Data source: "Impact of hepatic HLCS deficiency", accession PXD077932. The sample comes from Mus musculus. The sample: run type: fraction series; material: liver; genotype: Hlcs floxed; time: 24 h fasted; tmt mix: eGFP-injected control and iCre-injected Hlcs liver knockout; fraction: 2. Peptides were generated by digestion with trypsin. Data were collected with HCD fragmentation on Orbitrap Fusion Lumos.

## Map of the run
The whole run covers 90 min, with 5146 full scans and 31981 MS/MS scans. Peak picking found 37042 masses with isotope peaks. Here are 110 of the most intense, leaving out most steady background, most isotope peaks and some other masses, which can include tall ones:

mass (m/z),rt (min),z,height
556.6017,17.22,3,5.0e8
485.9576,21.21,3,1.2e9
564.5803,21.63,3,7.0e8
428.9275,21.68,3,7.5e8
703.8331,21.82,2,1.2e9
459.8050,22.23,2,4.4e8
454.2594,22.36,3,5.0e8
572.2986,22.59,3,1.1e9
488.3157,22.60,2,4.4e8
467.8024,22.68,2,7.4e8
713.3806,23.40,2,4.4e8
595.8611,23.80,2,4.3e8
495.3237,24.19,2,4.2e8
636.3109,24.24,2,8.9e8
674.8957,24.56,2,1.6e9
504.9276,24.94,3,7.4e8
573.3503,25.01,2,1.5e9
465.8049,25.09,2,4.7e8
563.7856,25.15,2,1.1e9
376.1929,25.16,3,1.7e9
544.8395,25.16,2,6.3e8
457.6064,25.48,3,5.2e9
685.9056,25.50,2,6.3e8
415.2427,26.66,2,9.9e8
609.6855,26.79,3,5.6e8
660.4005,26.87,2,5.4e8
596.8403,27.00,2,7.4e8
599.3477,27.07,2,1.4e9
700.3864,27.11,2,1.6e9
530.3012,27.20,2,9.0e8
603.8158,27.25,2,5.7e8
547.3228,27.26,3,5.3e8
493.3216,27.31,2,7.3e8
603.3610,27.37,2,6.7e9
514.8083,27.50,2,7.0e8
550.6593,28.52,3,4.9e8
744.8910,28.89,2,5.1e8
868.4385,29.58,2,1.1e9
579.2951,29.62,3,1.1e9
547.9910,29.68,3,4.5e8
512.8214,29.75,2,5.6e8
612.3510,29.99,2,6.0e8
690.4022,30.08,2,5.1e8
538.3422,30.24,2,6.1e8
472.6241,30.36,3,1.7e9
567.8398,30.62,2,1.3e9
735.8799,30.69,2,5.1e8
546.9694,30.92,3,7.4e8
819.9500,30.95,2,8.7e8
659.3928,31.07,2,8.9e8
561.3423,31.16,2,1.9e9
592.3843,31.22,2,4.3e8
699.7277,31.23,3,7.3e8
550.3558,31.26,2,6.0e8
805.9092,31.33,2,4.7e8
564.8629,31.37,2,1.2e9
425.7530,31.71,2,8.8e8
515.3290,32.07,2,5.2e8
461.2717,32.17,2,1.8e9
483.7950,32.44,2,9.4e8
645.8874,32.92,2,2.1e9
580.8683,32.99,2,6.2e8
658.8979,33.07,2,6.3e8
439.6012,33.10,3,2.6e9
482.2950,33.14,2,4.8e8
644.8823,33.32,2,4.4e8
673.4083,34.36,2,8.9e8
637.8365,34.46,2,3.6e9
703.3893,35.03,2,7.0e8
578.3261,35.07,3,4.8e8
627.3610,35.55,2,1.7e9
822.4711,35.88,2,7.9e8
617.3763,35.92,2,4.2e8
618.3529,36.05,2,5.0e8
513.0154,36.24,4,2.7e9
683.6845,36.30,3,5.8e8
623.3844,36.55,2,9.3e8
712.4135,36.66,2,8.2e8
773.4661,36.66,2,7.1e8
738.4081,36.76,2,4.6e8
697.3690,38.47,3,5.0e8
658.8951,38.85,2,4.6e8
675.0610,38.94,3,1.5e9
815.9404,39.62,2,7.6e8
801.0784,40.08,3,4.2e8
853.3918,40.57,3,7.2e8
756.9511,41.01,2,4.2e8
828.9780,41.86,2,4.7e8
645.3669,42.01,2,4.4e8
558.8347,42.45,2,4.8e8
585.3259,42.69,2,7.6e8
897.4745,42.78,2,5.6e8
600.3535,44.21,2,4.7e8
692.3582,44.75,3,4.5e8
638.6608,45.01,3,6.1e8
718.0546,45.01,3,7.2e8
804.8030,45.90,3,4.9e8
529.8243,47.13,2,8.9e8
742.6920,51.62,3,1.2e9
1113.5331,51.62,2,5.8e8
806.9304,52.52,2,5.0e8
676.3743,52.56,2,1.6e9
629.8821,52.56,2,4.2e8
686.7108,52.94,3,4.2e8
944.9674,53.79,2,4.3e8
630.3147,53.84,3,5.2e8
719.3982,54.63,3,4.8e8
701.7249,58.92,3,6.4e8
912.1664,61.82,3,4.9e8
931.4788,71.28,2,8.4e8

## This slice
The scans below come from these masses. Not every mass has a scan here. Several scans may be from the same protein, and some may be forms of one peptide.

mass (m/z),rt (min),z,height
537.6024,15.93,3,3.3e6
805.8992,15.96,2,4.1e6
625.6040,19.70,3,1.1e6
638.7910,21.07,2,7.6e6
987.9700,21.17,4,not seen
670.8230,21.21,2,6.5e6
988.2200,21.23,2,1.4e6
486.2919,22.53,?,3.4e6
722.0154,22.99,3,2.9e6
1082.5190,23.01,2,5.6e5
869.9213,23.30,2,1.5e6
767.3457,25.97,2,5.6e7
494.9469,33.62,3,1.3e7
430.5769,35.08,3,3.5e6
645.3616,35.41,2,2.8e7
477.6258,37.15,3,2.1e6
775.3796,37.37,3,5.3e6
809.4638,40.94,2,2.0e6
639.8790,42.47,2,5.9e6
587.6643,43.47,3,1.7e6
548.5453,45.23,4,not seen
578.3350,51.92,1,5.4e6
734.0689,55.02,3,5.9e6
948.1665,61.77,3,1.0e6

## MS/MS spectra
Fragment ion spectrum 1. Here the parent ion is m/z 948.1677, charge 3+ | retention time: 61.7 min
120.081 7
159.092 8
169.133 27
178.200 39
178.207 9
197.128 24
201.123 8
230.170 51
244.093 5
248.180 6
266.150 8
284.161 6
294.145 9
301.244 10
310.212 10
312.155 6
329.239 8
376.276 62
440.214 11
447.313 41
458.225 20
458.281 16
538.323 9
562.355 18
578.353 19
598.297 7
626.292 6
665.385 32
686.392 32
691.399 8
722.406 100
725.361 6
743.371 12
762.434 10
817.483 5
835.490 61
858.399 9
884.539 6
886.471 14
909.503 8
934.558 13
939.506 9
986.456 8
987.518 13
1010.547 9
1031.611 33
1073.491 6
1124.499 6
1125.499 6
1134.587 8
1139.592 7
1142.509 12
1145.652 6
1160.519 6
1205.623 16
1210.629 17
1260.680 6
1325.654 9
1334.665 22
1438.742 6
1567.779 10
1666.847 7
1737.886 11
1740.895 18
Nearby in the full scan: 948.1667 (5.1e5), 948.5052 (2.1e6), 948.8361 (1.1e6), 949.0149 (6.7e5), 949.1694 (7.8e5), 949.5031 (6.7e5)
Annotation: none
Call: unassigned

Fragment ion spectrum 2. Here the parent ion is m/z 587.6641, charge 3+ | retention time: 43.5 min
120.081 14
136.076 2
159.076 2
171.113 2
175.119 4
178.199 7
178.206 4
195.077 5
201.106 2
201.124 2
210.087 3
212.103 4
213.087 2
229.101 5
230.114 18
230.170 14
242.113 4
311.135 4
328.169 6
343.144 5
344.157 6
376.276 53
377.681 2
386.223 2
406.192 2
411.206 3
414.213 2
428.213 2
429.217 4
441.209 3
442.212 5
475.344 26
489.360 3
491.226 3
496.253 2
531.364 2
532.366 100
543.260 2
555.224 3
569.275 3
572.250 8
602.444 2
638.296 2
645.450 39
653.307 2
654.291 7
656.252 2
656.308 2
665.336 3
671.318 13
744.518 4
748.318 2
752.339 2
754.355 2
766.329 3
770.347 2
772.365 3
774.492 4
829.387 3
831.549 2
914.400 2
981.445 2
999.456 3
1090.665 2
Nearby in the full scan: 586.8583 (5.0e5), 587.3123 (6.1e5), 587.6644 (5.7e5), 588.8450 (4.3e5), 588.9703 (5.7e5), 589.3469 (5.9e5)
Annotation: y1 +K[TMT6plex] at 376.276, y2 +V at 475.344, y3 +G at 532.366, y4 +L at 645.450, y5 +V at 744.518, y6 +S at 831.549, y9 +TGT at 1090.665, b2 +TQ at 230.114, b3 +N at 344.157, b4 +P at 441.209, b5 +M at 572.250, b6 +V at 671.318, b7 +T at 772.365, b8 +G at 829.387, b2-H2O at 212.103, b2-NH3 at 213.087, b5-NH3 at 555.224, b6-H2O at 653.307, b6-NH3 at 654.291, b7-H2O at 754.355, b10-H2O at 999.456, int. TG at 159.076, int. LG at 171.113, int. PM-CO at 201.106, int. VT at 201.124, int. PM at 229.101, int. PMV at 328.169, int. NPM at 343.144, int. PMVT at 429.217, int. NPMV at 442.212, cleaved tag at 230.170
Call: TQNPMVTGTSVLGVK[TMT6plex]
Probability correct: 99%
From: Proteasome subunit beta type-4 (Psmb4, P99026)

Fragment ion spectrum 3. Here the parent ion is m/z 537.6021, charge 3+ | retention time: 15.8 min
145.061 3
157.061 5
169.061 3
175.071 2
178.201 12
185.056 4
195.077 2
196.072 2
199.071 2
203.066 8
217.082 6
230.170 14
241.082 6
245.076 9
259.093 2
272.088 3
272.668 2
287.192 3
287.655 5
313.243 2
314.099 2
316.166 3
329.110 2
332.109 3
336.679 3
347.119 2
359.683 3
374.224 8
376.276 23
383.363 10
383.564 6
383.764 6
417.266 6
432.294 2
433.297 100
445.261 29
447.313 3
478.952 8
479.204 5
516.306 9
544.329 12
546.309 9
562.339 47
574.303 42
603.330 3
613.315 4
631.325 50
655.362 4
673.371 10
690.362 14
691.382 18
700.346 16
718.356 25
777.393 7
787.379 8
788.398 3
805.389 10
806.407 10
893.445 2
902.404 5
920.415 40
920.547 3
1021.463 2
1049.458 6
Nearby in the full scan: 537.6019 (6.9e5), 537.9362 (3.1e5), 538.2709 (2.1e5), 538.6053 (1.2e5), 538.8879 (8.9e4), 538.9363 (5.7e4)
Annotation: y1 +K[TMT6plex] at 376.276, y2 +G at 433.297, y3 +E at 562.339, y4 +E at 691.382, y5 +D at 806.407, y6 +S at 893.445, b1 +[TMT6plex]-G at 287.192, b2 +S at 374.224, b3 +A at 445.261, b4 +E at 574.303, b5 +G at 631.325, b6 +S at 718.356, b7 +S at 805.389, b8 +D at 920.415, b9 +E at 1049.458, y3-H2O at 544.329, y3-H2O++ at 272.668, y4-H2O at 673.371, y5-H2O at 788.398, b5-H2O at 613.315, b6-H2O at 700.346, b7-H2O at 787.379, b8-H2O at 902.404, a3 at 417.266, a4 at 546.309, a5 at 603.330, a6 at 690.362, a7 at 777.393, a9 at 1021.463, int. GS at 145.061, int. SS-H2O at 157.061, int. SS at 175.071, int. SD-H2O at 185.056, int. SD at 203.066, int. DE-CO at 217.082, int. EE-H2O at 241.082, int. DE at 245.076, int. EE at 259.093, int. SDE-H2O at 314.099, int. SDE at 332.109, int. GSSD at 347.119, cleaved tag at 230.170
Call: [TMT6plex]-GSAEGSSDEEGK[TMT6plex]
Probability correct: 99%
From: Hepatoma-derived growth factor (Hdgf, P51859)

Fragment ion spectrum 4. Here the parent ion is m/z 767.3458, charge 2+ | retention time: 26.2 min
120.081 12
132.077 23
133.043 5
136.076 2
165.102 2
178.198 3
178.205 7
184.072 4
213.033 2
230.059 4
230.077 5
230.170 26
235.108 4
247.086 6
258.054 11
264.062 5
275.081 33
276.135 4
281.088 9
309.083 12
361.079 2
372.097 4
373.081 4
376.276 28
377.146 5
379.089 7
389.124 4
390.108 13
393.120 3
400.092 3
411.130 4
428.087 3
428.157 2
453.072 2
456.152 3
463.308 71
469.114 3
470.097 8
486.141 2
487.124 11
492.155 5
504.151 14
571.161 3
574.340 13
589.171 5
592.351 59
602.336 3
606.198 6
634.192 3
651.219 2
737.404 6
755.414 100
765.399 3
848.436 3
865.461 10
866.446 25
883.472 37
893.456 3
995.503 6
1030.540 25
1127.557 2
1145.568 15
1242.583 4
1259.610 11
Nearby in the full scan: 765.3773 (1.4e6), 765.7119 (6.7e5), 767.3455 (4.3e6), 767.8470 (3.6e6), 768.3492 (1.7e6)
Annotation: y1 +K[TMT6plex] at 376.276, y2 +S at 463.308, y3 +E at 592.351, y4 +Y at 755.414, y5 +Q at 883.472, y6 +F at 1030.540, y7 +D at 1145.568, y8 +N at 1259.610, b2 +NC[Carbamidomethyl] at 275.081, b3 +N at 389.124, b4 +D at 504.151, b5 +F at 651.219, y3-H2O at 574.340, y4-H2O at 737.404, y5-H2O at 865.461, y5-NH3 at 866.446, y7-H2O at 1127.557, y8-NH3 at 1242.583, b2-NH3 at 258.054, b3-NH3 at 372.097, b4-H2O at 486.141, b4-NH3 at 487.124, b5-NH3 at 634.192, a2 at 247.086, int. ND at 230.077, int. FQ at 276.135, int. NDF at 377.146, int. C[Carbamidomethyl]ND at 390.108, immonium F at 120.081, immonium C(cam) at 133.043, immonium Y at 136.076, cleaved tag at 230.170
Call: NC[Carbamidomethyl]NDFQYESK[TMT6plex]
Probability correct: 99%
From: 14-3-3 protein eta (Ywhah, P68510)

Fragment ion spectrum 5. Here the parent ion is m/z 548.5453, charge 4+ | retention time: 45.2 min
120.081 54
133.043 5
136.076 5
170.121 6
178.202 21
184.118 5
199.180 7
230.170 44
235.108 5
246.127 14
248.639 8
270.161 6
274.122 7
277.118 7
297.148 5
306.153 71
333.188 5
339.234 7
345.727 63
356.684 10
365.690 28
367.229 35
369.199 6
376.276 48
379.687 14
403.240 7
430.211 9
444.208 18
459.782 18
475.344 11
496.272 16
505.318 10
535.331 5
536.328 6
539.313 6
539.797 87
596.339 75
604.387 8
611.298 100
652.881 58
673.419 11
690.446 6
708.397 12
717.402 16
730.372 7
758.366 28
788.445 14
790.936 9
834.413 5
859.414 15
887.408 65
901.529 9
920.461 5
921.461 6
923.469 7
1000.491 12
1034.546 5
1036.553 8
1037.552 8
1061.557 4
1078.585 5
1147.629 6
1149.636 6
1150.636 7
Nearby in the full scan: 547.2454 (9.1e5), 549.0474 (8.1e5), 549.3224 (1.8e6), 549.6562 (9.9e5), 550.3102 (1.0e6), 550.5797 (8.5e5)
Annotation: y1 +K[TMT6plex] at 376.276, y4 +GTR at 690.446, y4++ at 345.727, y5++ +D at 403.240, y6++ +L at 459.782, y7 +C[Carbamidomethyl] at 1078.585, y7++ at 539.797, y8++ +L at 596.339, y9++ +L at 652.881, y10++ +E at 717.402, y11++ +F at 790.936, b1 +[TMT6plex]-H at 367.229, b1++ at 184.118, b2 +E at 496.272, b2++ at 248.639, b3 +D at 611.298, b3++ at 306.153, b4 +F at 758.366, b4++ at 379.687, b5 +E at 887.408, b5++ at 444.208, b6 +L at 1000.491, y4-NH3 at 673.419, y5-NH3 at 788.445, y6-NH3 at 901.529, y7-NH3 at 1061.557, y10-H2O++ at 708.397, b3-H2O++ at 297.148, a1 at 339.234, a4 at 730.372, a5 at 859.414, int. LC[Carbamidomethyl]-CO at 246.127, int. LC[Carbamidomethyl] at 274.122, int. FE at 277.118, immonium F at 120.081, immonium C(cam) at 133.043, cleaved tag at 230.170
Call: [TMT6plex]-HEDFELLC[Carbamidomethyl]LDGTRK[TMT6plex]
Probability correct: 99%
From: Inhibitor of carbonic anhydrase (Inhca, Q9DBD0)

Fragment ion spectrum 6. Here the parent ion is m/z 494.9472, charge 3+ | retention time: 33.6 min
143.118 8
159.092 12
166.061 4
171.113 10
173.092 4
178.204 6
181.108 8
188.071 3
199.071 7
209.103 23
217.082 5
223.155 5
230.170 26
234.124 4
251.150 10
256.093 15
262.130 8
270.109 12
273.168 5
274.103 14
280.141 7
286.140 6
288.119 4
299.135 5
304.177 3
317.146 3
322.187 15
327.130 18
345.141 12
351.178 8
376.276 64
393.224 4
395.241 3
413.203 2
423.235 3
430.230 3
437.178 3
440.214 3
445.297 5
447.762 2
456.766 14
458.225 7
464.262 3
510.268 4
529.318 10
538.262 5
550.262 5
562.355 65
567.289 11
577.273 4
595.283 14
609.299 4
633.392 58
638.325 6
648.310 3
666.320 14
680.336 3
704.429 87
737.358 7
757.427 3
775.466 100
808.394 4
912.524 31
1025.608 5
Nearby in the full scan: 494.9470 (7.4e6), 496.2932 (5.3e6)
Annotation: y1 +K[TMT6plex] at 376.276, y2 +W at 562.355, y3 +A at 633.392, y4 +A at 704.429, y5 +A at 775.466, y6 +H at 912.524, y6++ at 456.766, y7 +L at 1025.608, b2 +LG at 171.113, b3 +D at 286.140, b5 +TA at 458.225, y2-NH3++ at 273.168, b5-H2O at 440.214, a2 at 143.118, a5 at 430.230, int. TA at 173.092, int. HA-CO at 181.108, int. DT-H2O at 199.071, int. HA at 209.103, int. DT at 217.082, int. LH-CO at 223.155, int. LH at 251.150, int. GDT-H2O at 256.093, int. DTA-H2O at 270.109, int. GDT at 274.103, int. HAA at 280.141, int. DTA at 288.119, int. ALH at 322.187, int. GDTA at 345.141, int. HAAA at 351.178, int. ALHA at 393.224, int. TALH at 423.235, immonium W at 159.092, cleaved tag at 230.170
Call: LGDTALHAAAWK[TMT6plex]
Probability correct: 99%
From: Osteoclast-stimulating factor 1 (Ostf1, Q62422)

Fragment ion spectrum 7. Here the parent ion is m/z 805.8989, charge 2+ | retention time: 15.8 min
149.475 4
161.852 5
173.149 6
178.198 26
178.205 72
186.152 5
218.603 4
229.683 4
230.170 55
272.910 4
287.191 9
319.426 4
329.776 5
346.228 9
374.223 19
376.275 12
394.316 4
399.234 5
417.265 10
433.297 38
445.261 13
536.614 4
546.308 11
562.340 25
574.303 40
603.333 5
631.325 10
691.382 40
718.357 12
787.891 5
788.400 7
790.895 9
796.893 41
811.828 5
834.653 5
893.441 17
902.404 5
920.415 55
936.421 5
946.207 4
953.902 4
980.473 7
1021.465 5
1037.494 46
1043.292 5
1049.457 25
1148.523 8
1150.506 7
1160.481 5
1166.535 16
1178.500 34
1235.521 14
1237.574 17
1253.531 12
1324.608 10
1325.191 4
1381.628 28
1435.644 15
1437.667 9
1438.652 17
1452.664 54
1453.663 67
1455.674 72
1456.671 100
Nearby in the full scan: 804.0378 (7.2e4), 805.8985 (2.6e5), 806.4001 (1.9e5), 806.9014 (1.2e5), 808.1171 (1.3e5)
The same neutral mass as scan 3, in a different charge state and at about the same time. The peaks in common include scan 3's b6, b8, b9, y1, y2, y3, y4 and y6.
Annotation: y1 +K[TMT6plex] at 376.275, y2 +G at 433.297, y3 +E at 562.340, y4 +E at 691.382, y6 +SD at 893.441, y7 +S at 980.473, y8 +G at 1037.494, y9 +E at 1166.535, y10 +A at 1237.574, y11 +S at 1324.608, b1 +[TMT6plex]-G at 287.191, b2 +S at 374.223, b3 +A at 445.261, b4 +E at 574.303, b5 +G at 631.325, b6 +S at 718.357, b8 +SD at 920.415, b9 +E at 1049.457, b10 +E at 1178.500, b11 +G at 1235.521, y5-H2O at 788.400, y9-H2O at 1148.523, b8-H2O at 902.404, b10-H2O at 1160.481, a2 at 346.228, a3 at 417.265, a4 at 546.308, a5 at 603.333, a9 at 1021.465, a10 at 1150.506, parent-H2O++ at 796.893, cleaved tag at 230.170
Call: [TMT6plex]-GSAEGSSDEEGK[TMT6plex]
Probability correct: 99%
From: Hepatoma-derived growth factor (Hdgf, P51859)

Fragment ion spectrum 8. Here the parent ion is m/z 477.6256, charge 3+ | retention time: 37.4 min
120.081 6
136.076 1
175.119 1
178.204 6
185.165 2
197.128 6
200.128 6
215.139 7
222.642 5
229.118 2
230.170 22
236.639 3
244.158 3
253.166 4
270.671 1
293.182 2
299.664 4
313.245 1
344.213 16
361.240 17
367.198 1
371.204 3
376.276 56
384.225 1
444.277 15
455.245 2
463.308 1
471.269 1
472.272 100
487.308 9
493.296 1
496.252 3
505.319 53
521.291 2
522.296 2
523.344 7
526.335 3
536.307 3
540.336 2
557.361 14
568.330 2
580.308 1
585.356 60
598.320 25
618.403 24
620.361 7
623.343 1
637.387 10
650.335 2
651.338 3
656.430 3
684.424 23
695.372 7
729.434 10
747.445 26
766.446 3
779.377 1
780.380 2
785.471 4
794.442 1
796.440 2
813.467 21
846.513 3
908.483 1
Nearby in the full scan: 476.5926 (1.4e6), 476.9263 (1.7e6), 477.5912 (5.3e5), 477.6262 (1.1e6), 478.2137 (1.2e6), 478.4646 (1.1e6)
Annotation: y1 +K[TMT6plex] at 376.276, y2 +E at 505.319, y2++ at 253.166, y3 +I at 618.403, y4 +E at 747.445, y5 +V at 846.513, b1 +[TMT6plex]-N at 344.213, b2 +Q at 472.272, b3 +L at 585.356, b4 +V at 684.424, b5 +E at 813.467, y2-H2O at 487.308, y2-H2O++ at 244.158, y4-H2O at 729.434, b2-NH3 at 455.245, b3-NH3 at 568.330, b5-NH3 at 796.440, a2 at 444.277, a3 at 557.361, a4 at 656.430, a5 at 785.471, int. VE at 229.118, cleaved tag at 230.170
Call: [TMT6plex]-NQLVEIEK[TMT6plex]
Probability correct: 99%
From: Haptoglobin (Hp, Q61646)

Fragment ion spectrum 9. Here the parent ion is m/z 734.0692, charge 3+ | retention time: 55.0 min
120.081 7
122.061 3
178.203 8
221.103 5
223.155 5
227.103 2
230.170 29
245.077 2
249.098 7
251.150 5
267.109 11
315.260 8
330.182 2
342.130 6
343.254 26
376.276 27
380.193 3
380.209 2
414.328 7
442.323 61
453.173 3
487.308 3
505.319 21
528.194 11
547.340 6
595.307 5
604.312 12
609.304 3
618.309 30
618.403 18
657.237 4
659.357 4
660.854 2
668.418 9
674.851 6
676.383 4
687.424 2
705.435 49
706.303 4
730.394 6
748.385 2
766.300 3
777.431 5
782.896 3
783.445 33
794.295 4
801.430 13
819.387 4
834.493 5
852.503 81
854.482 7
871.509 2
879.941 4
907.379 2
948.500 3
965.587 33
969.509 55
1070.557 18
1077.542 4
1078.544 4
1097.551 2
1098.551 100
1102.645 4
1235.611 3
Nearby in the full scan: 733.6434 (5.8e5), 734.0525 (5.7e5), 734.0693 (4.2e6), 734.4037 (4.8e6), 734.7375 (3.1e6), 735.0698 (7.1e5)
Annotation: y1 +K[TMT6plex] at 376.276, y2 +E at 505.319, y3 +L at 618.403, y4 +S at 705.435, y5 +F at 852.503, y6 +L at 965.587, y7 +H at 1102.645, y13++ at 879.941, b1 +[TMT6plex]-L at 343.254, b2 +V at 442.323, b4 +PE at 668.418, b5 +D at 783.445, b6 +A at 854.482, b7 +D at 969.509, b8 +E at 1098.551, b9 +H at 1235.611, b9++ at 618.309, b10++ +L at 674.851, b11++ +F at 748.385, y2-H2O at 487.308, y4-H2O at 687.424, y5-H2O at 834.493, b9-H2O++ at 609.304, b12-H2O++ at 782.896, a1 at 315.260, a2 at 414.328, a8 at 1070.557, int. HL-CO at 223.155, int. PE at 227.103, int. ED at 245.077, int. EH-H2O at 249.098, int. HL at 251.150, int. EH at 267.109, int. PED at 342.130, int. EHL at 380.193, int. ADEH at 453.173, int. PEDAD at 528.194, int. PEDADE at 657.237, immonium F at 120.081, cleaved tag at 230.170
Call: [TMT6plex]-LVPEDADEHLFSLEK[TMT6plex]
Probability correct: 99%
From: Putative glutathione-specific gamma-glutamylcyclotransferase 2 (Chac2, Q9CQG1)
Probable second peptide in the scan: [TMT6plex]-ESVNAAFEMTLTEGNK[TMT6plex] (3+), giving y3 at 547.340, b4 at 659.357, y4 at 676.383, b5 at 730.394, y5 at 777.431, b6 at 801.430, b7 at 948.500, b8 at 1077.542

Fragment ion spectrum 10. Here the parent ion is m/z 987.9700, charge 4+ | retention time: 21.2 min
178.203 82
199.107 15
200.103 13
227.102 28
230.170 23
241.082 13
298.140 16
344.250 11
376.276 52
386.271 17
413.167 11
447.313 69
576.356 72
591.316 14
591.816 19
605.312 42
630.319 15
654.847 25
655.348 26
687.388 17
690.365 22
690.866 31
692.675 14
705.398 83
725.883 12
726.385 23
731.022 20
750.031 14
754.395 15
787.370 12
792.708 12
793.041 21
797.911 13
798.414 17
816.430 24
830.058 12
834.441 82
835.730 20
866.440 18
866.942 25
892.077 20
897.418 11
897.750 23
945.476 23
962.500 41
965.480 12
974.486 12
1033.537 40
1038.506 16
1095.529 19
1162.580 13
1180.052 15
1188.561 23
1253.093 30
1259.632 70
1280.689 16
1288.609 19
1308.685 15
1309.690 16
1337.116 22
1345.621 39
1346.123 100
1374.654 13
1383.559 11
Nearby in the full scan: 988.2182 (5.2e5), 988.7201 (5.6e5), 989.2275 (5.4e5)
Annotation: y1 +K[TMT6plex] at 376.276, y2 +A at 447.313, y3 +E at 576.356, y4 +E at 705.398, y5 +E at 834.441, y6 +Q at 962.500, y7 +A at 1033.537, y8 +E at 1162.580, y9 +P at 1259.632, y9++ at 630.319, y10 +D at 1374.654, b1 +[TMT6plex]-R at 386.271, b9++ at 605.312, b10 +V at 1308.685, b10++ at 654.847, b11++ +A at 690.365, b12++ +A at 725.883, b13++ +G at 754.395, b14++ +S at 797.911, b15++ +H at 866.440, b18++ +SQE at 1038.506, b18+++ at 692.675, b19++ +N at 1095.529, b21++ +GE at 1188.561, b21+++ at 792.708, b24++ +QAD at 1345.621, b24+++ at 897.418, y4-H2O at 687.388, y5-H2O at 816.430, y6-NH3 at 945.476, b17-NH3++ at 965.480, b21-NH3++ at 1180.052, b24-NH3++ at 1337.116, a10 at 1280.689, int. PE-CO at 199.107, int. QA at 200.103, int. PE at 227.102, int. PEA at 298.140, int. ADPE at 413.167, cleaved tag at 230.170, b10++ 13C at 655.348, b11++ 13C at 690.866, b21+++ 13C at 793.041, b14++ 13C at 798.414, b15++ 13C at 866.942, b24+++ 13C at 897.750, b10 13C at 1309.690, b24++ 13C at 1346.123
Call: [TMT6plex]-RPSGPENNQVAAGSHSQENGEQADPEAQEEEAK[TMT6plex]
Probability correct: 99%
From: Prolyl 3-hydroxylase OGFOD1 (Ogfod1, Q3U0K8)

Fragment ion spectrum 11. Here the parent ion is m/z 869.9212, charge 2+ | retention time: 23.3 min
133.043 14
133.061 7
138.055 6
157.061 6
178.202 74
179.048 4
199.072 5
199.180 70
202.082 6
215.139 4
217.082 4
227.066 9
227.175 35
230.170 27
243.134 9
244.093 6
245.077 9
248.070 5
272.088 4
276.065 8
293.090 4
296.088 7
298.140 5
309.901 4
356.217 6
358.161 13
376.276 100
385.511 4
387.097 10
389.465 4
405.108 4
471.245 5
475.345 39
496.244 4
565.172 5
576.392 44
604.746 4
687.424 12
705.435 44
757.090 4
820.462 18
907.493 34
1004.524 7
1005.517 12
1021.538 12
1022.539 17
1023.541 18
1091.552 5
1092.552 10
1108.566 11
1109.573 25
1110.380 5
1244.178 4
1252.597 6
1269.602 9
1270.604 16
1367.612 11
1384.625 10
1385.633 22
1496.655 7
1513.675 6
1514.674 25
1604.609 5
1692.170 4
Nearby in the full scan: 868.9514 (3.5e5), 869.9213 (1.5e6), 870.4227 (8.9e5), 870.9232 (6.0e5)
Annotation: y1 +K[TMT6plex] at 376.276, y2 +V at 475.345, y3 +T at 576.392, y4 +E at 705.435, y5 +D at 820.462, y6 +S at 907.493, y7 +N at 1021.538, y8 +S at 1108.566, b2 +II at 227.175, b3 +E at 356.217, b4 +D at 471.245, y4-H2O at 687.424, y8-NH3 at 1091.552, a2 at 199.180, int. SN at 202.082, int. IE-CO at 215.139, int. ED-CO at 217.082, int. ED-H2O at 227.066, int. IE at 243.134, int. ED at 245.077, int. C[Carbamidomethyl]S at 248.070, int. DC[Carbamidomethyl] at 276.065, int. IED at 358.161, int. EDC[Carbamidomethyl]-H2O at 387.097, int. EDC[Carbamidomethyl] at 405.108, immonium C(cam) at 133.043, cleaved tag at 230.170
Call: IIEDC[Carbamidomethyl]SNSDETVK[TMT6plex]
Probability correct: 99%
From: Ubiquitin carboxyl-terminal hydrolase 9X (Usp9x, P70398)

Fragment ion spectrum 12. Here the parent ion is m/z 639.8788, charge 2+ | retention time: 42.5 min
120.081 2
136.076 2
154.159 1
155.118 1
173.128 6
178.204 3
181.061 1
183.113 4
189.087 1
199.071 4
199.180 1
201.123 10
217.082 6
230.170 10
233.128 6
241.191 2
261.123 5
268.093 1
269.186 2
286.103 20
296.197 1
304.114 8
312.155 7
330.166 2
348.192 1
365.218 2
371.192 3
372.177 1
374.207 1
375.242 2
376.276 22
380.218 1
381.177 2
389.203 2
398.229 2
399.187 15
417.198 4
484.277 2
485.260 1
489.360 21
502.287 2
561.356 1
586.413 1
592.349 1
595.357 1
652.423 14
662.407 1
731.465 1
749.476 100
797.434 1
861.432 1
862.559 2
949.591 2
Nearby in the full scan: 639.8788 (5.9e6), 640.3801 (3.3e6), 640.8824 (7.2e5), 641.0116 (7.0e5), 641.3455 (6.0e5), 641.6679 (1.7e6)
Annotation: y1 +K[TMT6plex] at 376.276, y2 +L at 489.360, y3 +Y at 652.423, y4 +P at 749.476, y4++ at 375.242, y5 +I at 862.559, y6 +S at 949.591, b2 +IS at 201.123, b3 +E at 330.166, b4 +S at 417.198, y4-H2O at 731.465, b2-H2O at 183.113, b3-H2O at 312.155, b4-H2O at 399.187, a2 at 173.128, a4 at 389.203, int. SE-CO at 189.087, int. SE-H2O at 199.071, int. SE at 217.082, int. PY-CO at 233.128, int. PY at 261.123, int. SES-H2O at 286.103, int. SES at 304.114, int. IPY at 374.207, immonium Y at 136.076, cleaved tag at 230.170
Call: ISESIPYLK[TMT6plex]
Probability correct: 99%
From: Aspartyl/asparaginyl beta-hydroxylase (Asph, Q8BSY0)

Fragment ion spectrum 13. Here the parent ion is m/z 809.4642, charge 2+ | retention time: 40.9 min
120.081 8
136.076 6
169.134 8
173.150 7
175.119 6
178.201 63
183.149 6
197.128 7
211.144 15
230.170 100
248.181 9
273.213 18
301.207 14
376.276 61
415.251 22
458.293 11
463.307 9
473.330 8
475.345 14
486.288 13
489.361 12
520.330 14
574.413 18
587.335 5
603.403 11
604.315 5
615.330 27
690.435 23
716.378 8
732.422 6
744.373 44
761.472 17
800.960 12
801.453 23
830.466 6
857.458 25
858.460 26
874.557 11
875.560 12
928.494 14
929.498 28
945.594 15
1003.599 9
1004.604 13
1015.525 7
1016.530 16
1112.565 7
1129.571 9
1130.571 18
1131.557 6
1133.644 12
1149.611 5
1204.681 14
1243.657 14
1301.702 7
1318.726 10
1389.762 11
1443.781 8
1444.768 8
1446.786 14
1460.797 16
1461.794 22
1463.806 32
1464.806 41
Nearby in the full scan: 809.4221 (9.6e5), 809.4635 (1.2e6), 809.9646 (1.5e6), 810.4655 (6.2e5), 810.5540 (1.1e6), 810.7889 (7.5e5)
Annotation: y1 +K[TMT6plex] at 376.276, y2 +L at 489.361, y3 +N at 603.403, y4 +S at 690.435, y5 +A at 761.472, y6 +L at 874.557, y7 +E at 1003.599, b1 +[TMT6plex]-A at 301.207, b2 +N at 415.251, b3 +A at 486.288, b4 +E at 615.330, b5 +E at 744.373, b6 +L at 857.458, b7 +A at 928.494, b8 +S at 1015.525, b9 +N at 1129.571, a1 at 273.213, a3 at 458.293, a4 at 587.335, a5 at 716.378, cleaved tag at 230.170, b6 13C at 858.460, y6 13C at 875.560
Call: [TMT6plex]-ANAEELASNLK[TMT6plex]
Probability correct: 99%
From: ATP-dependent RNA helicase DDX42 (Ddx42, Q810A7)

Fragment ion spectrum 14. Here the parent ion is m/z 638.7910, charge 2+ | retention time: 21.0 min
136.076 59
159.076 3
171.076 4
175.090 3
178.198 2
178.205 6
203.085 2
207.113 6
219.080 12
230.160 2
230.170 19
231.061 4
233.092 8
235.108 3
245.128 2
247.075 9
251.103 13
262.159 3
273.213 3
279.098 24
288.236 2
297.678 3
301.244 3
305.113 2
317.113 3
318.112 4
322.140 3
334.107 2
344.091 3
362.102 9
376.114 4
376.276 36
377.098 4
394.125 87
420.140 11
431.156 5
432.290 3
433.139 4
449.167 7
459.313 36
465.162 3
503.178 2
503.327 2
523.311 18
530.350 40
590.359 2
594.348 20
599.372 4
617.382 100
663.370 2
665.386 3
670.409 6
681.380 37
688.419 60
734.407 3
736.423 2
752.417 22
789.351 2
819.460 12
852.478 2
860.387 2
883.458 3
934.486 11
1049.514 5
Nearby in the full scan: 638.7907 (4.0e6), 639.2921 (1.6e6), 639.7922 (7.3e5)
Annotation: y1 +K[TMT6plex] at 376.276, y2 +M[Oxidation] at 523.311, y3 +A at 594.348, y4 +S at 681.380, y5 +A at 752.417, y6 +M at 883.458, b2 +YD at 279.098, b3 +D at 394.125, y2-CH4SO at 459.313, y3-CH4SO at 530.350, y4-CH4SO at 617.382, y4-H2O at 663.370, y5-CH4SO at 688.419, y5-H2O at 734.407, y6-CH4SO at 819.460, y7-CH4SO at 934.486, y8-CH4SO at 1049.514, b3-H2O at 376.114, a2 at 251.103, int. AS at 159.076, int. MA-CO at 175.090, int. MA at 203.085, int. AM[Oxidation] at 219.080, int. DD at 231.061, int. DM at 247.075, int. DMA at 318.112, int. DDM at 362.102, int. DDMA at 433.139, immonium Y at 136.076, cleaved tag at 230.170
Call: YDDMASAM[Oxidation]K[TMT6plex]
Probability correct: 99%
From: 14-3-3 protein eta (Ywhah, P68510)

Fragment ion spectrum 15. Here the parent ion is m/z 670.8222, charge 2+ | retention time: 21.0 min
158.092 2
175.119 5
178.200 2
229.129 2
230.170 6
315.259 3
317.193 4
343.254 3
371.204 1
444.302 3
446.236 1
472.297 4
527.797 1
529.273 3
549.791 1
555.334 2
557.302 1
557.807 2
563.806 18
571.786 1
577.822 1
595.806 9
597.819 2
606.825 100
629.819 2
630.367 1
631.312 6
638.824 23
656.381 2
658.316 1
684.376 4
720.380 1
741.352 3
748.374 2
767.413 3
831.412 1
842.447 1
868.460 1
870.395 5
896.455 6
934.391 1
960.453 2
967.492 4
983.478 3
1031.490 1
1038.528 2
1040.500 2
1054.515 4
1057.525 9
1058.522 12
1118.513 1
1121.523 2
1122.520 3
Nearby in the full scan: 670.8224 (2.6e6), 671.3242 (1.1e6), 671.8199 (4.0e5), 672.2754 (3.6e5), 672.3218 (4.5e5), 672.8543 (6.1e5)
Annotation: y1 +R at 175.119, y3 +AA at 317.193, y4 +E at 446.236, b1 +[TMT6plex]-L at 343.254, b2 +E at 472.297, b4 +M[Oxidation]E at 748.374, y1-NH3 at 158.092, y2-NH3 at 229.129, y5-CH4SO at 529.273, y6-CH4SO at 658.316, y8-CH4SO at 934.391, b3-CH4SO at 555.334, b4-CH4SO at 684.376, b5-CH4SO at 831.412, b6-CH4SO at 960.453, b7-CH4SO at 1031.490, a1 at 315.259, a2 at 444.302, a4 at 720.380, parent-CH4SO++ at 638.824, cleaved tag at 230.170
Call: [TMT6plex]-LEM[Oxidation]EM[Oxidation]EAAR
Probability correct: 90%
From: Non-POU domain-containing octamer-binding protein (Nono, Q99K48)

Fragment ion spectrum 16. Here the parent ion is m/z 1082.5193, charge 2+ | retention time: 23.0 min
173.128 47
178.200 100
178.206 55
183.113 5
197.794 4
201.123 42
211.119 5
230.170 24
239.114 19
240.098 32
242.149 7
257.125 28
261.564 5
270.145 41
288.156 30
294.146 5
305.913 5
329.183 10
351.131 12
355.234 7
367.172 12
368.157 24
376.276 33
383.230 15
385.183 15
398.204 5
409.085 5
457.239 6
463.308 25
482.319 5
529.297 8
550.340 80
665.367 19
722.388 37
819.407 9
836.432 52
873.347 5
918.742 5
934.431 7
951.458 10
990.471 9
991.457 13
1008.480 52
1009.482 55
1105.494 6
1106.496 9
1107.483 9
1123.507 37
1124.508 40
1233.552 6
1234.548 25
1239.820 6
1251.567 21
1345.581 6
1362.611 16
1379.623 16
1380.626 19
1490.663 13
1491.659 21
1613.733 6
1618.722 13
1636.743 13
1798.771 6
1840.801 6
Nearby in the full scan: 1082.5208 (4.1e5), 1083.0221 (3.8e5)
Annotation: y1 +K[TMT6plex] at 376.276, y2 +S at 463.308, y3 +S at 550.340, y4 +D at 665.367, y5 +G at 722.388, y6 +N at 836.432, y7 +D at 951.458, y8 +G at 1008.480, y9 +D at 1123.507, y10 +Q at 1251.567, y11 +Q at 1379.623, b2 +SL at 201.123, b3 +S at 288.156, b5 +LQ at 529.297, y6-NH3 at 819.407, y7-NH3 at 934.431, y8-H2O at 990.471, y8-NH3 at 991.457, y9-H2O at 1105.494, y10-H2O at 1233.552, y10-NH3 at 1234.548, y12-NH3 at 1490.663, y13-NH3 at 1618.722, b2-H2O at 183.113, b3-H2O at 270.145, b4-H2O at 383.230, a2 at 173.128, int. LQ at 242.149, int. QQ at 257.125, int. SLQ at 329.183, int. QQQ at 385.183, int. SLQQ at 457.239, cleaved tag at 230.170, y8 13C at 1009.482, y9 13C at 1124.508, y11 13C at 1380.626, y12-NH3 13C at 1491.659
Call: SLSLQQQQQDGDNGDSSK[TMT6plex]
Probability correct: 99%
From: Ubiquitin carboxyl-terminal hydrolase 47 (Usp47, Q8BY87)

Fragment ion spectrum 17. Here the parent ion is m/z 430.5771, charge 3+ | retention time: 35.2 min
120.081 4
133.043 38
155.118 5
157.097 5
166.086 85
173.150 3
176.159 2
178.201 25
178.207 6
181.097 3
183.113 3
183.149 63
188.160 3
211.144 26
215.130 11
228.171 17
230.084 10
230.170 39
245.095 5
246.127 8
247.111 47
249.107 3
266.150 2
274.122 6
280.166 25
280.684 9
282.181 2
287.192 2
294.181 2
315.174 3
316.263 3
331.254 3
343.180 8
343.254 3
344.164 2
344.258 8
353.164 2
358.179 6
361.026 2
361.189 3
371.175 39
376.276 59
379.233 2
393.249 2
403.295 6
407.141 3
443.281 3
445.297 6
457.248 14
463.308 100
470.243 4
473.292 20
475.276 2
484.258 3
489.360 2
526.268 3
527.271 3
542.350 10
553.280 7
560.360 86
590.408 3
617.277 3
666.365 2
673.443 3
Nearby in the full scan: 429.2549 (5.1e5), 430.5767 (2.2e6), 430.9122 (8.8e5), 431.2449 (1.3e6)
Annotation: y1 +K[TMT6plex] at 376.276, y2 +S at 463.308, y3 +P at 560.360, y3++ at 280.684, y4 +L at 673.443, b2 +VM[Oxidation] at 247.111, b3 +P at 344.164, b4 +I at 457.248, b5 +C[Carbamidomethyl] at 617.277, y2-H2O at 445.297, y3-H2O at 542.350, b2-CH4SO at 183.113, b3-CH4SO at 280.166, b4-CH4SO at 393.249, b5-CH4SO at 553.280, b6-CH4SO at 666.365, int. M[Oxidation]PI at 358.179, int. PIC[Carbamidomethyl] at 371.175, int. PIC[Carbamidomethyl]L at 484.258, immonium C(cam) at 133.043, cleaved tag at 230.170
Call: VM[Oxidation]PIC[Carbamidomethyl]LPSK[TMT6plex]
Probability correct: 99%
From: Haptoglobin (Hp, Q61646)

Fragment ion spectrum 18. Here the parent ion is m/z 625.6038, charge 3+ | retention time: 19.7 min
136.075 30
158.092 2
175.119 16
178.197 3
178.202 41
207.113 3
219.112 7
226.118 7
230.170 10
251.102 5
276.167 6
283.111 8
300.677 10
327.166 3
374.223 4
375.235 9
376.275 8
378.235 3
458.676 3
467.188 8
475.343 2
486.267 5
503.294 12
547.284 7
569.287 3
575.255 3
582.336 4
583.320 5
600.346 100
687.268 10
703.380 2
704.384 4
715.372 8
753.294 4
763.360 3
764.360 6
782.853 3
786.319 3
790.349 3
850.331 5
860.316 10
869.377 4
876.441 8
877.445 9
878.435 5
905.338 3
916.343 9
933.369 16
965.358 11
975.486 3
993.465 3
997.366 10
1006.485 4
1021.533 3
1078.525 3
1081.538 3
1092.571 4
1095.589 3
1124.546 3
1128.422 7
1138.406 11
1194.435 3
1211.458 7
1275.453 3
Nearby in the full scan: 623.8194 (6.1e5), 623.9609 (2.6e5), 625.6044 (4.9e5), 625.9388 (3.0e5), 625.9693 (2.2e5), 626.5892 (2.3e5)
Annotation: y1 +R at 175.119, y3 +TV at 375.235, y4 +Q at 503.294, y5 +P at 600.346, y5++ at 300.677, y6 +D at 715.372, y7 +Y at 878.435, y8 +D at 993.465, y13++ at 782.853, b6 at 753.294, b8 +ED at 997.366, b10 +YD at 1275.453, y1-NH3 at 158.092, y4-NH3 at 486.267, y5-H2O at 582.336, y5-NH3 at 583.320, b5-CH4SO at 575.255, b8-CH4SO at 933.369, b10-CH4SO at 1211.458, a2 at 283.111, int. PQ at 226.118, int. PQT at 327.166, immonium Y at 136.075
Call: M[Oxidation]YGRDNEDYDPQTVR
Probability correct: 99%
From: Ubiquitin carboxyl-terminal hydrolase 9X (Usp9x, P70398)

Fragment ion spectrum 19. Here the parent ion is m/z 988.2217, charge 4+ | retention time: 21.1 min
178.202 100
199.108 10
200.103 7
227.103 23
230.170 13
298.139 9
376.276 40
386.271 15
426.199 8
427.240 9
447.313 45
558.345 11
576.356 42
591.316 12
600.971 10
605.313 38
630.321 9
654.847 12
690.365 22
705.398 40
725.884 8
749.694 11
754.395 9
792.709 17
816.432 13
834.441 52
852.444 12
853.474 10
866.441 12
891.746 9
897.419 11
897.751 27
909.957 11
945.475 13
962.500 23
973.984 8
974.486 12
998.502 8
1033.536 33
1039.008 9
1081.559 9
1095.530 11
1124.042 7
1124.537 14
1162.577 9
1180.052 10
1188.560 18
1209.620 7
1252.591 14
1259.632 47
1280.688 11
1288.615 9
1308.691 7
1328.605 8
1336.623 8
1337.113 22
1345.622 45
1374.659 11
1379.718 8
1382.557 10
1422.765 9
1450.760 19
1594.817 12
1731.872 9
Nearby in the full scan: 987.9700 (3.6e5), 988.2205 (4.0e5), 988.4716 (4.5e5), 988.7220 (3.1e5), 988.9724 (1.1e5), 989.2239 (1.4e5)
Annotation: y1 +K[TMT6plex] at 376.276, y2 +A at 447.313, y3 +E at 576.356, y4 +E at 705.398, y5 +E at 834.441, y6 +Q at 962.500, y7 +A at 1033.536, y8 +E at 1162.577, y9 +P at 1259.632, y9++ at 630.321, y10 +D at 1374.659, b1 +[TMT6plex]-R at 386.271, b6 at 853.474, b6++ at 427.240, b8 +NN at 1081.559, b9 +Q at 1209.620, b9++ at 605.313, b10 +V at 1308.691, b10++ at 654.847, b11 +A at 1379.718, b11++ at 690.365, b12 +A at 1450.760, b12++ at 725.884, b13++ +G at 754.395, b14 +S at 1594.817, b15 +H at 1731.872, b15++ at 866.441, b16++ +S at 909.957, b17++ +Q at 973.984, b19++ +EN at 1095.530, b20++ +G at 1124.042, b20+++ at 749.694, b21++ +E at 1188.560, b21+++ at 792.709, b22++ +Q at 1252.591, b24++ +AD at 1345.622, b24+++ at 897.419, y3-H2O at 558.345, y5-H2O at 816.432, y6-NH3 at 945.475, b21-NH3++ at 1180.052, b24-H2O++ at 1336.623, b24-NH3++ at 1337.113, a10 at 1280.688, a12 at 1422.765, int. PE-CO at 199.108, int. QA at 200.103, int. PE at 227.103, int. PEA at 298.139, int. PEAQ at 426.199, cleaved tag at 230.170, b24+++ 13C at 897.751, b17++ 13C at 974.486, b20++ 13C at 1124.537
Call: [TMT6plex]-RPSGPENNQVAAGSHSQENGEQADPEAQEEEAK[TMT6plex] with an M+1 precursor
Probability correct: 99%
From: Prolyl 3-hydroxylase OGFOD1 (Ogfod1, Q3U0K8)

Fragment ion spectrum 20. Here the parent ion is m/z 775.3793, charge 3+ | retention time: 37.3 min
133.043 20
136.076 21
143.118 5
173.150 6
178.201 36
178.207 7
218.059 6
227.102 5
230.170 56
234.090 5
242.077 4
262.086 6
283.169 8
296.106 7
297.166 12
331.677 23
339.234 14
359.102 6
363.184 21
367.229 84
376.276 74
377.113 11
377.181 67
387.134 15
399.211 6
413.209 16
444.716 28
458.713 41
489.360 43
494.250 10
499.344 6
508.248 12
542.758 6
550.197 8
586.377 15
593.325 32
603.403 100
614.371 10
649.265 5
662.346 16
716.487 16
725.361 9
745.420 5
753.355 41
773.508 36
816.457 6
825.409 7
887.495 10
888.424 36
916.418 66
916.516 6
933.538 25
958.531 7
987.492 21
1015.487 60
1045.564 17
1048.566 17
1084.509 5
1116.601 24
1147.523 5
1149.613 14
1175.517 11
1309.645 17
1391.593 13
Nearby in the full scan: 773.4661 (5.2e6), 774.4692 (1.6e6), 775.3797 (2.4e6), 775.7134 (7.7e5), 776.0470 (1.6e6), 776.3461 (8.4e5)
Annotation: y1 +K[TMT6plex] at 376.276, y2 +L at 489.360, y3 +N at 603.403, y4 +I at 716.487, y5 +G at 773.508, y6 +C[Carbamidomethyl] at 933.538, y7 +D at 1048.566, y8 +T at 1149.613, y9 +C[Carbamidomethyl] at 1309.645, b1 +[TMT6plex]-H at 367.229, b3 +PE at 593.325, b3++ at 297.166, b4 +C[Carbamidomethyl] at 753.355, b4++ at 377.181, b5 +Y at 916.418, b5++ at 458.713, b6 +V at 1015.487, b6++ at 508.248, b7 +C[Carbamidomethyl] at 1175.517, b9 +TD at 1391.593, y3-NH3 at 586.377, y6-NH3 at 916.516, a1 at 339.234, a4 at 725.361, a5 at 888.424, a6 at 987.492, a7 at 1147.523, int. C[Carbamidomethyl]G at 218.059, int. PE at 227.102, int. C[Carbamidomethyl]T-CO at 234.090, int. C[Carbamidomethyl]T at 262.086, int. C[Carbamidomethyl]TD-H2O at 359.102, int. C[Carbamidomethyl]TD at 377.113, int. PEC[Carbamidomethyl] at 387.134, int. PEC[Carbamidomethyl]Y at 550.197, int. PEC[Carbamidomethyl]YV at 649.265, immonium C(cam) at 133.043, immonium Y at 136.076, cleaved tag at 230.170
Call: [TMT6plex]-HPEC[Carbamidomethyl]YVC[Carbamidomethyl]TDC[Carbamidomethyl]GINLK[TMT6plex]
Probability correct: 99%
From: PDZ and LIM domain protein 1 (Pdlim1, O70400)

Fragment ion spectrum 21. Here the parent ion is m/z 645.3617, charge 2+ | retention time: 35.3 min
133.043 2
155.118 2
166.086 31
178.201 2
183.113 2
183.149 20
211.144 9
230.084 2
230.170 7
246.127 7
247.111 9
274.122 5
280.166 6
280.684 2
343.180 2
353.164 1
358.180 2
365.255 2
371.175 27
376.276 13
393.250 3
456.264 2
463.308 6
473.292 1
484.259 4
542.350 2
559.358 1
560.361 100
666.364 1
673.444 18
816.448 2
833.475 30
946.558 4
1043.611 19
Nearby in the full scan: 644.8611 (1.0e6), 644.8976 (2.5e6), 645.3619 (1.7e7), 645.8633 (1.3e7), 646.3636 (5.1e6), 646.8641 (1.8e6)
Same neutral mass as scan 17, at another charge and at about the same time. Recurring here: that scan's b2, y1, y2, y3 and y4.
Annotation: y1 +K[TMT6plex] at 376.276, y2 +S at 463.308, y3 +P at 560.361, y4 +L at 673.444, y5 +C[Carbamidomethyl] at 833.475, y6 +I at 946.558, y7 +P at 1043.611, b2 +VM[Oxidation] at 247.111, y3-H2O at 542.350, y5-NH3 at 816.448, b2-CH4SO at 183.113, b3-CH4SO at 280.166, b4-CH4SO at 393.250, b6-CH4SO at 666.364, int. PI-CO at 183.149, int. PI at 211.144, int. IC[Carbamidomethyl]-CO at 246.127, int. IC[Carbamidomethyl] at 274.122, int. M[Oxidation]PI at 358.180, int. PIC[Carbamidomethyl] at 371.175, int. PIC[Carbamidomethyl]L at 484.259, immonium C(cam) at 133.043, cleaved tag at 230.170
Call: VM[Oxidation]PIC[Carbamidomethyl]LPSK[TMT6plex]
Probability correct: 99%
From: Haptoglobin (Hp, Q61646)

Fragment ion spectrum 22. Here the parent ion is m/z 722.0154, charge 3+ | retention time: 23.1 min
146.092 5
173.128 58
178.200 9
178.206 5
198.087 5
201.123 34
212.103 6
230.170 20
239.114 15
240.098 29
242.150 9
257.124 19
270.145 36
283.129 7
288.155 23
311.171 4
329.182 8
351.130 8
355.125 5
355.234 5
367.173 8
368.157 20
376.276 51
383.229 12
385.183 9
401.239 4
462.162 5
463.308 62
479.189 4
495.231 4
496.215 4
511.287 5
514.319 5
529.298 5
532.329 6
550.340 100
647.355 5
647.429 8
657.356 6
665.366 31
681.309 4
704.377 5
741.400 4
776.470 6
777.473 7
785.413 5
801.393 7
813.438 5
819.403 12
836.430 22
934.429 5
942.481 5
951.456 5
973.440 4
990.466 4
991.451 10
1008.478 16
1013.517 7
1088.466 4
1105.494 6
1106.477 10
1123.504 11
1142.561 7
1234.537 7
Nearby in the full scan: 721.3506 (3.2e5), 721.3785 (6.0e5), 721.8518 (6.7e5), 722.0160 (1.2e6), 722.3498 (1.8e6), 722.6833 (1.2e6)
Same neutral mass as scan 16, at another charge and at about the same time. Recurring here: that scan's y1, y2, y3, y4, y6, y7, y8 and y9.
Annotation: y1 +K[TMT6plex] at 376.276, y2 +S at 463.308, y3 +S at 550.340, y4 +D at 665.366, y6 +NG at 836.430, y7 +D at 951.456, y8 +G at 1008.478, y9 +D at 1123.504, b2 +SL at 201.123, b3 +S at 288.155, b4 +L at 401.239, b5 +Q at 529.298, b6 +Q at 657.356, b7 +Q at 785.413, y3-H2O at 532.329, y4-H2O at 647.355, y5-H2O at 704.377, y6-NH3 at 819.403, y7-NH3 at 934.429, y8-H2O at 990.466, y8-NH3 at 991.451, y9-H2O at 1105.494, y9-NH3 at 1106.477, y10-NH3 at 1234.537, y11-H2O++ at 681.309, b3-H2O at 270.145, b4-H2O at 383.229, b5-H2O at 511.287, a2 at 173.128, int. LQ at 242.150, int. QQ at 257.124, int. SLQ-H2O at 311.171, int. SLQ at 329.182, int. QQQ at 385.183, cleaved tag at 230.170
Call: SLSLQQQQQDGDNGDSSK[TMT6plex]
Probability correct: 99%
From: Ubiquitin carboxyl-terminal hydrolase 47 (Usp47, Q8BY87)

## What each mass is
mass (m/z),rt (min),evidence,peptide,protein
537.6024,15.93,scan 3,[TMT6plex]-GSAEGSSDEEGK[TMT6plex],Hdgf
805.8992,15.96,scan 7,[TMT6plex]-GSAEGSSDEEGK[TMT6plex],Hdgf
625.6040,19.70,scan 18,M[Oxidation]YGRDNEDYDPQTVR,Usp9x
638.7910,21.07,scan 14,YDDMASAM[Oxidation]K[TMT6plex],Ywhah
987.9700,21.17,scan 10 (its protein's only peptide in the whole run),[TMT6plex]-RPSGPENNQVAAGSHSQENGEQADPEAQEEEAK[TMT6plex],Ogfod1 (rests on one peptide)
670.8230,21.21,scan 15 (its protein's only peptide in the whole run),[TMT6plex]-LEM[Oxidation]EM[Oxidation]EAAR,Nono (rests on one peptide)
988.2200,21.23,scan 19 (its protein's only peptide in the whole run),[TMT6plex]-RPSGPENNQVAAGSHSQENGEQADPEAQEEEAK[TMT6plex] with an M+1 precursor,Ogfod1 (rests on one peptide)
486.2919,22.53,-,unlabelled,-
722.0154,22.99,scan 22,SLSLQQQQQDGDNGDSSK[TMT6plex],Usp47
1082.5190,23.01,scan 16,SLSLQQQQQDGDNGDSSK[TMT6plex],Usp47
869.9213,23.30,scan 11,IIEDC[Carbamidomethyl]SNSDETVK[TMT6plex],Usp9x
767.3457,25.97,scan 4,NC[Carbamidomethyl]NDFQYESK[TMT6plex],Ywhah
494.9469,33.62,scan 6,LGDTALHAAAWK[TMT6plex],Ostf1
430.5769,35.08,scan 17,VM[Oxidation]PIC[Carbamidomethyl]LPSK[TMT6plex],Hp
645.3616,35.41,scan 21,VM[Oxidation]PIC[Carbamidomethyl]LPSK[TMT6plex],Hp
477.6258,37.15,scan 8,[TMT6plex]-NQLVEIEK[TMT6plex],Hp
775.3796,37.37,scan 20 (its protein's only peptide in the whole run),[TMT6plex]-HPEC[Carbamidomethyl]YVC[Carbamidomethyl]TDC[Carbamidomethyl]GINLK[TMT6plex],Pdlim1 (rests on one peptide)
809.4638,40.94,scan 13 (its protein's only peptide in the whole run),[TMT6plex]-ANAEELASNLK[TMT6plex],Ddx42 (rests on one peptide)
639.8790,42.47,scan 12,ISESIPYLK[TMT6plex],Asph
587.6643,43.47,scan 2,TQNPMVTGTSVLGVK[TMT6plex],Psmb4
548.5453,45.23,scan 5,[TMT6plex]-HEDFELLC[Carbamidomethyl]LDGTRK[TMT6plex],Inhca
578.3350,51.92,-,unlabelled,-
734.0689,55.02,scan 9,[TMT6plex]-LVPEDADEHLFSLEK[TMT6plex],Chac2
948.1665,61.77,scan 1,unlabelled,-

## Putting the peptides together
- Scans 4 and 14: 2 peptides of 14-3-3 protein eta (Ywhah, P68510). These scans cover residues 20-28 and 111-120 of its 246 residues.
- Scans 8, 17 and 21: 2 peptides of Haptoglobin (Hp, Q61646). These scans cover residues 169-176 and 203-211 of its 347 residues.
- Scans 11 and 18: 2 peptides of Ubiquitin carboxyl-terminal hydrolase 9X (Usp9x, P70398). These scans cover residues 629-643 and 2289-2301 of its 2559 residues.